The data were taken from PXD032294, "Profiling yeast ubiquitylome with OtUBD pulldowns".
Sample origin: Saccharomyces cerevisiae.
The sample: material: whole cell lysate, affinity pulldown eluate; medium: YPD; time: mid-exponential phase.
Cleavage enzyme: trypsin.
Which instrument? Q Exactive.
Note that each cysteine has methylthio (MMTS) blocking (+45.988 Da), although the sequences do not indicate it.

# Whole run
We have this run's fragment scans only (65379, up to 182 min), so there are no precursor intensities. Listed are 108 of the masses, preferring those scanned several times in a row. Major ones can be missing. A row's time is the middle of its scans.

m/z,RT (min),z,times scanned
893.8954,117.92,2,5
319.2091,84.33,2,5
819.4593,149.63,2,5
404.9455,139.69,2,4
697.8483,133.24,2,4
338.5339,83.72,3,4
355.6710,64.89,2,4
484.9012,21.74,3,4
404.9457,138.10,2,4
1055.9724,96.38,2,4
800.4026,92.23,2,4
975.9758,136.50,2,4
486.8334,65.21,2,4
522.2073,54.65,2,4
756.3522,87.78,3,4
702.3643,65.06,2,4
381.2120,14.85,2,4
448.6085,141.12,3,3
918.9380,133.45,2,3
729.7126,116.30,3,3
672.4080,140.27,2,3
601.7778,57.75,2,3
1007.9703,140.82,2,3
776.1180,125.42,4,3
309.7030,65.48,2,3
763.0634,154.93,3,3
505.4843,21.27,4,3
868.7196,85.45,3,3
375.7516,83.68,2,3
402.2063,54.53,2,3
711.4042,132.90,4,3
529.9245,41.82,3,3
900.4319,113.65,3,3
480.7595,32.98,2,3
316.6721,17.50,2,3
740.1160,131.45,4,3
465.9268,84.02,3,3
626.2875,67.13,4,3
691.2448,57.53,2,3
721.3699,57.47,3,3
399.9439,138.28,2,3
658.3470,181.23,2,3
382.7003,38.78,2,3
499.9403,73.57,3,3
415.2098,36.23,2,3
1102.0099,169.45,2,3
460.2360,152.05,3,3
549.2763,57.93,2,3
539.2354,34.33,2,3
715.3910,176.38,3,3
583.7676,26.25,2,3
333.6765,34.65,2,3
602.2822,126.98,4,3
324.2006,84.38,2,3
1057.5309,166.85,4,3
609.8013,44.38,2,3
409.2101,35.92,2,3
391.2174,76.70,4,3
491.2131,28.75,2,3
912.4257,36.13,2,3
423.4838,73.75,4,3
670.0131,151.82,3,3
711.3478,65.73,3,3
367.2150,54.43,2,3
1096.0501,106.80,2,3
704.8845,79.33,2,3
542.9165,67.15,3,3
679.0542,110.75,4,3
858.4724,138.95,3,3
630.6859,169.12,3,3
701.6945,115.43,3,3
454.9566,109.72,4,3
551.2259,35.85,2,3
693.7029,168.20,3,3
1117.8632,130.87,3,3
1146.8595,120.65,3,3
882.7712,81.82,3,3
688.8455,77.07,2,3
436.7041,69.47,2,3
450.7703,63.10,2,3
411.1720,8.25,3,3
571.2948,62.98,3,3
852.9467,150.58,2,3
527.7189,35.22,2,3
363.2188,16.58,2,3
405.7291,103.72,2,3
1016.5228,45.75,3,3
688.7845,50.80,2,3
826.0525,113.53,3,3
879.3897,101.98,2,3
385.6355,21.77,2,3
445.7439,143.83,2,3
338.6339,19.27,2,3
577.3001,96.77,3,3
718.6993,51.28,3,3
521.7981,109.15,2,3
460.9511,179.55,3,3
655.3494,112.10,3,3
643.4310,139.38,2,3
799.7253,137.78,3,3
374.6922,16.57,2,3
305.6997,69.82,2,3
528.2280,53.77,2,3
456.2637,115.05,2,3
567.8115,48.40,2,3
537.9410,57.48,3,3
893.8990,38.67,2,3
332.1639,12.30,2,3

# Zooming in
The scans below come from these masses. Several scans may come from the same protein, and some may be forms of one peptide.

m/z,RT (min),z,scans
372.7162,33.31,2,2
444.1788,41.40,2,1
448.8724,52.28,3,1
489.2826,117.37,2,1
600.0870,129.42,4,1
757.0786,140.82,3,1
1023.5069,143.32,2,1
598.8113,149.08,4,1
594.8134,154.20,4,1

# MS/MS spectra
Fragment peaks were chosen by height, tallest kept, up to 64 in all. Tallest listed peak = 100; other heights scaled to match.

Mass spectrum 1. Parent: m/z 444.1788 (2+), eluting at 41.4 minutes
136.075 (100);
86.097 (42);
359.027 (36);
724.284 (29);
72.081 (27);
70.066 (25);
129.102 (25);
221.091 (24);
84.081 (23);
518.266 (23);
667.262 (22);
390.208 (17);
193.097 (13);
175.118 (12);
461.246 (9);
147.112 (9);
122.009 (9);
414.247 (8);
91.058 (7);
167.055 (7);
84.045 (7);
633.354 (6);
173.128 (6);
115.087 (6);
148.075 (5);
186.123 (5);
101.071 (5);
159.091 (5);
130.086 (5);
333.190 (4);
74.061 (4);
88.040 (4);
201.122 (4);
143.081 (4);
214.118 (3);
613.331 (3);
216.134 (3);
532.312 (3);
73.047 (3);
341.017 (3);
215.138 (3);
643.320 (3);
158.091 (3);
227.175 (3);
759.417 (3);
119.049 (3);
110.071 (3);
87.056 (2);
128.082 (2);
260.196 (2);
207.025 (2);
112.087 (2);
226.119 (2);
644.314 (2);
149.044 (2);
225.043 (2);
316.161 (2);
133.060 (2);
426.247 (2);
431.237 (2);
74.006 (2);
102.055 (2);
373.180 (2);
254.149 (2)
Sequence: YGCGAGGTR
Assignment confidence: 99%
Source protein: 5-aminolevulinate synthase, mitochondrial (HEM1, P09950)
Ion assignments: y1 175.12, y3 333.19, y4 390.21, y5 461.25, y6 518.27, y7 667.26, y8 724.28, b2 221.09, y1-NH3 158.09, y3-NH3 316.16, y4-NH3 373.18, a2 193.10, internal GC 207.03, imm(T) 74.06, imm(R-NH3) 112.09, imm(Y) 136.08

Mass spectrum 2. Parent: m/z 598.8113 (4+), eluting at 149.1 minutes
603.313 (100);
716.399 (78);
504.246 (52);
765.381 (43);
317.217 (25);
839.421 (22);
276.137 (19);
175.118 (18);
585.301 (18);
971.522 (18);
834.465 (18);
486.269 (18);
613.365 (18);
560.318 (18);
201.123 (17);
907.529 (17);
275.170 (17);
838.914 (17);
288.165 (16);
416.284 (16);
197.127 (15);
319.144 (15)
Sequence: M(+15.99)KDLVIFSDELNHASM(+15.99)IVGIK
Assignment confidence: 90%
Source protein: 5-aminolevulinate synthase, mitochondrial (HEM1, P09950)
Ion assignments: y3 317.22, y4 416.28, y8 834.47, y9 971.52, y9++ 486.27, y14++ 765.38, y15++ 838.91, b2 276.14, b4 504.25, b5 603.31, b6 716.40, y9-CH4SO 907.53, b5-H2O 585.30, y15++ isotope 839.42

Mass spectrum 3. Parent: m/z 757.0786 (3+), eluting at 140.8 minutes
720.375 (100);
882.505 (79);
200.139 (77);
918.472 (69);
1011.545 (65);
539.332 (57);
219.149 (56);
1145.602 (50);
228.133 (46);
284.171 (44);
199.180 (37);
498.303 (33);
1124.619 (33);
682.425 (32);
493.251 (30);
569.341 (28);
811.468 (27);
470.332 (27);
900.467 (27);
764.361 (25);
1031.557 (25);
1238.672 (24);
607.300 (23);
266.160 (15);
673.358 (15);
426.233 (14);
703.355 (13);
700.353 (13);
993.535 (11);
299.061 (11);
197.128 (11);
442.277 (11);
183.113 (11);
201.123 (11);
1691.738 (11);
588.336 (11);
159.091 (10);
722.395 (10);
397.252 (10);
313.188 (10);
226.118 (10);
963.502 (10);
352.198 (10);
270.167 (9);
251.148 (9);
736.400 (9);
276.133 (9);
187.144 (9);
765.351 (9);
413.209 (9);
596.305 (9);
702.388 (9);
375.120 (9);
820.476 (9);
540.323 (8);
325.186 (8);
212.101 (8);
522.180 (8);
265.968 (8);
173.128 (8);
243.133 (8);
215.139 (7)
Sequence: NIAGHNIPTLNLEAELATLHK
Assignment confidence: 99%
Source protein: 5-aminolevulinate synthase, mitochondrial (HEM1, P09950)
Ion assignments: y2 284.17, y3 397.25, y4 498.30, y5 569.34, y6 682.43, y7 811.47, y8 882.51, y9 1011.55, y10 1124.62, y11 1238.67, b2 228.13, b5 493.25, b6 607.30, b7 720.38, b9 918.47, b10 1031.56, b11 1145.60, b19++ 993.54, y2-H2O 266.16, b7-NH3 703.36, b9-H2O 900.47, a2 200.14, internal TL-CO 187.14, internal TL-H2O 197.13, internal TL 215.14, internal LE 243.13, internal LH 251.15, internal NIP 325.19, internal TLH 352.20, internal NIPT 426.23

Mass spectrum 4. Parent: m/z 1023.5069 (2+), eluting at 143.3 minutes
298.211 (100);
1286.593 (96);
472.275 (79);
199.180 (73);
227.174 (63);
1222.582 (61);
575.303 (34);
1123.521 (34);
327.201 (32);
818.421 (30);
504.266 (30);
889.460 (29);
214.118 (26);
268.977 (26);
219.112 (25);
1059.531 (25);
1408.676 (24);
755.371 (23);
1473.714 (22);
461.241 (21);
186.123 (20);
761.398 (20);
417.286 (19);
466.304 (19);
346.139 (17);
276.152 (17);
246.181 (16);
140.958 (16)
Sequence: LIAFESVYSM(+15.99)AGSVADIEK
Assignment confidence: 99%
Source protein: 5-aminolevulinate synthase, mitochondrial (HEM1, P09950)
Ion assignments: y2 276.15, y4 504.27, y5 575.30, y7 761.40, y8 818.42, y9 889.46, y11 1123.52, y12 1286.59, b2 227.17, b3 298.21, y11-CH4SO 1059.53, y12-CH4SO 1222.58, a2 199.18, internal AF 219.11

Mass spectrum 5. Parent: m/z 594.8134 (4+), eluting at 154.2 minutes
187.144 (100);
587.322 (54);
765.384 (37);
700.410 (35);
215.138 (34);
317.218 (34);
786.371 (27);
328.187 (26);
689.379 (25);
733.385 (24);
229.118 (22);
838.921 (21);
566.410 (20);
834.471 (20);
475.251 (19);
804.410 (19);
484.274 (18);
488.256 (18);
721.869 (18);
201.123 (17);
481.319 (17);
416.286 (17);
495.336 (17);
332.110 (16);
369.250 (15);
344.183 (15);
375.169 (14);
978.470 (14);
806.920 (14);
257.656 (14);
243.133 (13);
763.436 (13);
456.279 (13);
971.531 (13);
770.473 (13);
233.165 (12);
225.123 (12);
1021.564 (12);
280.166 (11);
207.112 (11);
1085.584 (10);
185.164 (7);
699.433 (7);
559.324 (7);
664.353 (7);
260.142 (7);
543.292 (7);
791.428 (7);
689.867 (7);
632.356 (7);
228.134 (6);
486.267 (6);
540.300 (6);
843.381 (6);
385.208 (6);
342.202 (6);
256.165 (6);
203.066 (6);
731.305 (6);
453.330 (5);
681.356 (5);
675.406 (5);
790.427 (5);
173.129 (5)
Relative to scan 2, this peptide measures about 15.99 Da lighter. Shared peaks include scan 2's y3, y4, y8, y9, y9++, y14++ and y15++. Moved by the same mass: scan 2's b2 to 260.14, b4 to 488.26, b5 to 587.32, b6 to 700.41.
Sequence: MKDLVIFSDELNHASM(+15.99)IVGIK
Assignment confidence: 99%
Source protein: 5-aminolevulinate synthase, mitochondrial (HEM1, P09950)
Ion assignments: y3 317.22, y4 416.29, y7 763.44, y8 834.47, y9 971.53, y9++ 486.27, y10 1085.58, y10++ 543.29, y12++ 664.35, y13++ 721.87, y14++ 765.38, y15++ 838.92, b2 260.14, b3 375.17, b4 488.26, b5 587.32, b6 700.41, y8-CH4SO 770.47, y12-CH4SO++ 632.36, y13-CH4SO++ 689.87, y14-CH4SO++ 733.39, y15-CH4SO++ 806.92, a5 559.32, internal DLV 328.19, internal SDE 332.11, internal KDLV 456.28

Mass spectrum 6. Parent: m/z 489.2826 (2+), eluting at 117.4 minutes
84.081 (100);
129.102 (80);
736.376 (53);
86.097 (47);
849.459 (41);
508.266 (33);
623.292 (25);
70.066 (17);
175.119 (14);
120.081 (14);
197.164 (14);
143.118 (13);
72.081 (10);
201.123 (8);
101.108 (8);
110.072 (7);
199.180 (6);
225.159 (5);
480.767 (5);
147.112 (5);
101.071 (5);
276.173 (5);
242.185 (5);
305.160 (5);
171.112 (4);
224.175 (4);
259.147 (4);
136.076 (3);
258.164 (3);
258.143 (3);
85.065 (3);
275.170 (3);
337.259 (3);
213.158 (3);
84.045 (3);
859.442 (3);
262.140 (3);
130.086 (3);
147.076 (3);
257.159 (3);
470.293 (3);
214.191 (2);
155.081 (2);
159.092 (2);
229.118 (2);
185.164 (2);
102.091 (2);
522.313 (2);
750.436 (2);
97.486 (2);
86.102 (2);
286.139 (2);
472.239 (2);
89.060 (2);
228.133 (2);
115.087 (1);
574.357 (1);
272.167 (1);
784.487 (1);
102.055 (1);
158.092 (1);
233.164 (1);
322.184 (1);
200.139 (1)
Sequence: KLIDWFR
Assignment confidence: 99%
Source protein: 5-aminolevulinate synthase, mitochondrial (HEM1, P09950)
Ion assignments: y1 175.12, y2 322.18, y3 508.27, y4 623.29, y5 736.38, y6 849.46, b2 242.19, b4 470.29, y1-NH3 158.09, y2-NH3 305.16, b2-H2O 224.18, b2-NH3 225.16, b3-H2O 337.26, a1 101.11, a2 214.19, precursor-NH3++ 480.77, internal ID-CO 201.12, internal ID 229.12, imm(K-NH3) 84.08, imm(L/I) 86.10, imm(F) 120.08, imm(W) 159.09

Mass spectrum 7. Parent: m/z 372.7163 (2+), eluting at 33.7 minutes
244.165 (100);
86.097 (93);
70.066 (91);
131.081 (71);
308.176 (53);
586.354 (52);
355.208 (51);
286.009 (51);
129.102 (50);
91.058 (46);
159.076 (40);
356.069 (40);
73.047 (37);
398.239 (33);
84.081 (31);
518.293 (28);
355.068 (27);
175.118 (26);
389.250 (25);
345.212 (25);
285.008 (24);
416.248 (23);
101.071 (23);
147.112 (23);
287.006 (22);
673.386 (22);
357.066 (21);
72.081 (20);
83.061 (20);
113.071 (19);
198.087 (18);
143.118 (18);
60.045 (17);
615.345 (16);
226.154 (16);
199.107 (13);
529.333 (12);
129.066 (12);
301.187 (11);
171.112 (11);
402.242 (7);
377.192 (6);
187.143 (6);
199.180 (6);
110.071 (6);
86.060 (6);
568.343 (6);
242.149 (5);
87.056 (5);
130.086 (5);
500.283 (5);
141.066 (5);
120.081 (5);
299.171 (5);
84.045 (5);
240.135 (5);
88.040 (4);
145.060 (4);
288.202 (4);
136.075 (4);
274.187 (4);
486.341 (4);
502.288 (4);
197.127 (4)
Sequence: ASGIATPK
Assignment confidence: 99%
Source protein: 5-aminolevulinate synthase, mitochondrial (HEM1, P09950)
Ion assignments: y1 147.11, y2 244.17, y3 345.21, y4 416.25, y5 529.33, y6 586.35, y7 673.39, b2 159.08, y1-H2O 129.10, y1-NH3 130.09, y2-H2O 226.15, y4-H2O 398.24, y6-H2O 568.34, b2-H2O 141.07, b3-H2O 198.09, a2 131.08, internal GI-CO 143.12, internal SG 145.06, internal GI 171.11, internal TP 199.11, internal GIA 242.15, imm(S) 60.05, imm(P) 70.07, imm(K-NH3) 84.08, imm(L/I) 86.10

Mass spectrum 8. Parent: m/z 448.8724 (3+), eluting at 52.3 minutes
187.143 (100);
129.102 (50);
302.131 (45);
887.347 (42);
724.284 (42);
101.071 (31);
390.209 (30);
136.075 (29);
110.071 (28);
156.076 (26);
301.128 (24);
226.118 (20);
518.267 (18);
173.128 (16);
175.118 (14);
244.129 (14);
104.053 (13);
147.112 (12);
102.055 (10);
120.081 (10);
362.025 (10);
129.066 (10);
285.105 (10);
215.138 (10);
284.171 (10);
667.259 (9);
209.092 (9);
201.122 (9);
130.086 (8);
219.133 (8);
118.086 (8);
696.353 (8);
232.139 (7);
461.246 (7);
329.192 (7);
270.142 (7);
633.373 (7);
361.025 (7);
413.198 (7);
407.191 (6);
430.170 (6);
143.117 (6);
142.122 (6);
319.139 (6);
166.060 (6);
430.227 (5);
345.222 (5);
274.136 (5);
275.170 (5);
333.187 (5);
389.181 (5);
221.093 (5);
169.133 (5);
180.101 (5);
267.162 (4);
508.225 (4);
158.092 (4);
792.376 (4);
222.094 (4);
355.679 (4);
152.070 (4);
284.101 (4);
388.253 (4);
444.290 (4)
Against scan 1, the neutral mass is about 457.25 Da heavier. Recurring here: that scan's y1, y3, y4, y5, y6, y7 and y8.
Sequence: TIDKYGCGAGGTR
Assignment confidence: 99%
Source protein: 5-aminolevulinate synthase, mitochondrial (HEM1, P09950)
Ion assignments: y1 175.12, y3 333.19, y4 390.21, y5 461.25, y6 518.27, y7 667.26, y8 724.28, y9 887.35, y10++ 508.23, b2 215.14, y1-NH3 158.09, a2 187.14, internal DKY 407.19, imm(Y) 136.08

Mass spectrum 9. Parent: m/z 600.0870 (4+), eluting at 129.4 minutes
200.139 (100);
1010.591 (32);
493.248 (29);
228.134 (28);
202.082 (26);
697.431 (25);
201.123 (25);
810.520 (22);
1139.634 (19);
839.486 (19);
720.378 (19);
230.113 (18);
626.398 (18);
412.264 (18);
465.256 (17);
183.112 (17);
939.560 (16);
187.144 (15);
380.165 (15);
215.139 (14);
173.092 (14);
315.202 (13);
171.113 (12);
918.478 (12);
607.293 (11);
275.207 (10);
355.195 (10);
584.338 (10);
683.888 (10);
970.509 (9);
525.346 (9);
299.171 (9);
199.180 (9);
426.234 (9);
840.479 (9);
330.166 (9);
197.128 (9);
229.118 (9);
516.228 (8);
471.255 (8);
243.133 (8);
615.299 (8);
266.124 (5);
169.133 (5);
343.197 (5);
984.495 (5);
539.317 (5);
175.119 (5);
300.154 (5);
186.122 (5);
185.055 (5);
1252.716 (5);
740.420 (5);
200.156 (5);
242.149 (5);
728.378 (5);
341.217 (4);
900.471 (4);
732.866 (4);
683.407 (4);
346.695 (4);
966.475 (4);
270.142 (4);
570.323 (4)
Against scan 3, this peptide measures about 128.10 Da heavier. The peaks in common include that scan's b2, b5, b6, b7 and b9. Shifted by that mass: scan 3's y3 to 525.35 (y4 here), y4 to 626.40 (y5 here), y5 to 697.43 (y6 here), y6 to 810.52 (y7 here), y7 to 939.56 (y8 here).
Sequence: NIAGHNIPTLNLEAELATLHKK
Assignment confidence: 99%
Source protein: 5-aminolevulinate synthase, mitochondrial (HEM1, P09950)
Ion assignments: y2 275.21, y3 412.26, y4 525.35, y5 626.40, y6 697.43, y7 810.52, y8 939.56, y9 1010.59, y10 1139.63, y10++ 570.32, y11 1252.72, y12++ 683.89, y13++ 740.42, y15++ 839.49, b2 228.13, b3 299.17, b5 493.25, b6 607.29, b7 720.38, b9 918.48, b9-H2O 900.47, a2 200.14, a5 465.26, internal AT 173.09, internal TL-CO 187.14, internal TL-H2O 197.13, internal TL 215.14, internal IAG 242.15, internal LE 243.13, internal AGH 266.12, internal LNL 341.22, internal AGHN 380.17, internal NIPT 426.23, internal PTLNL 539.32

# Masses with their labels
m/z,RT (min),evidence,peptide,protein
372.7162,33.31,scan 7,ASGIATPK,HEM1
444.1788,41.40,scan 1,YGCGAGGTR,HEM1
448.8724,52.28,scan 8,TIDKYGCGAGGTR,HEM1
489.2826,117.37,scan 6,KLIDWFR,HEM1
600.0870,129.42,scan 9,NIAGHNIPTLNLEAELATLHKK,HEM1
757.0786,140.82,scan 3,NIAGHNIPTLNLEAELATLHK,HEM1
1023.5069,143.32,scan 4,LIAFESVYSM(+15.99)AGSVADIEK,HEM1
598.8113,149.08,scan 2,M(+15.99)KDLVIFSDELNHASM(+15.99)IVGIK,HEM1
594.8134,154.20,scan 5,MKDLVIFSDELNHASM(+15.99)IVGIK,HEM1

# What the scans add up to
- Scans 1, 2, 3, 4, 5, 6, 7, 8 and 9: 8 peptides of 5-aminolevulinate synthase, mitochondrial (HEM1, P09950). These scans cover residues 139-173, 197-217, 248-266, 307-314 and 351-357 of its 548 residues.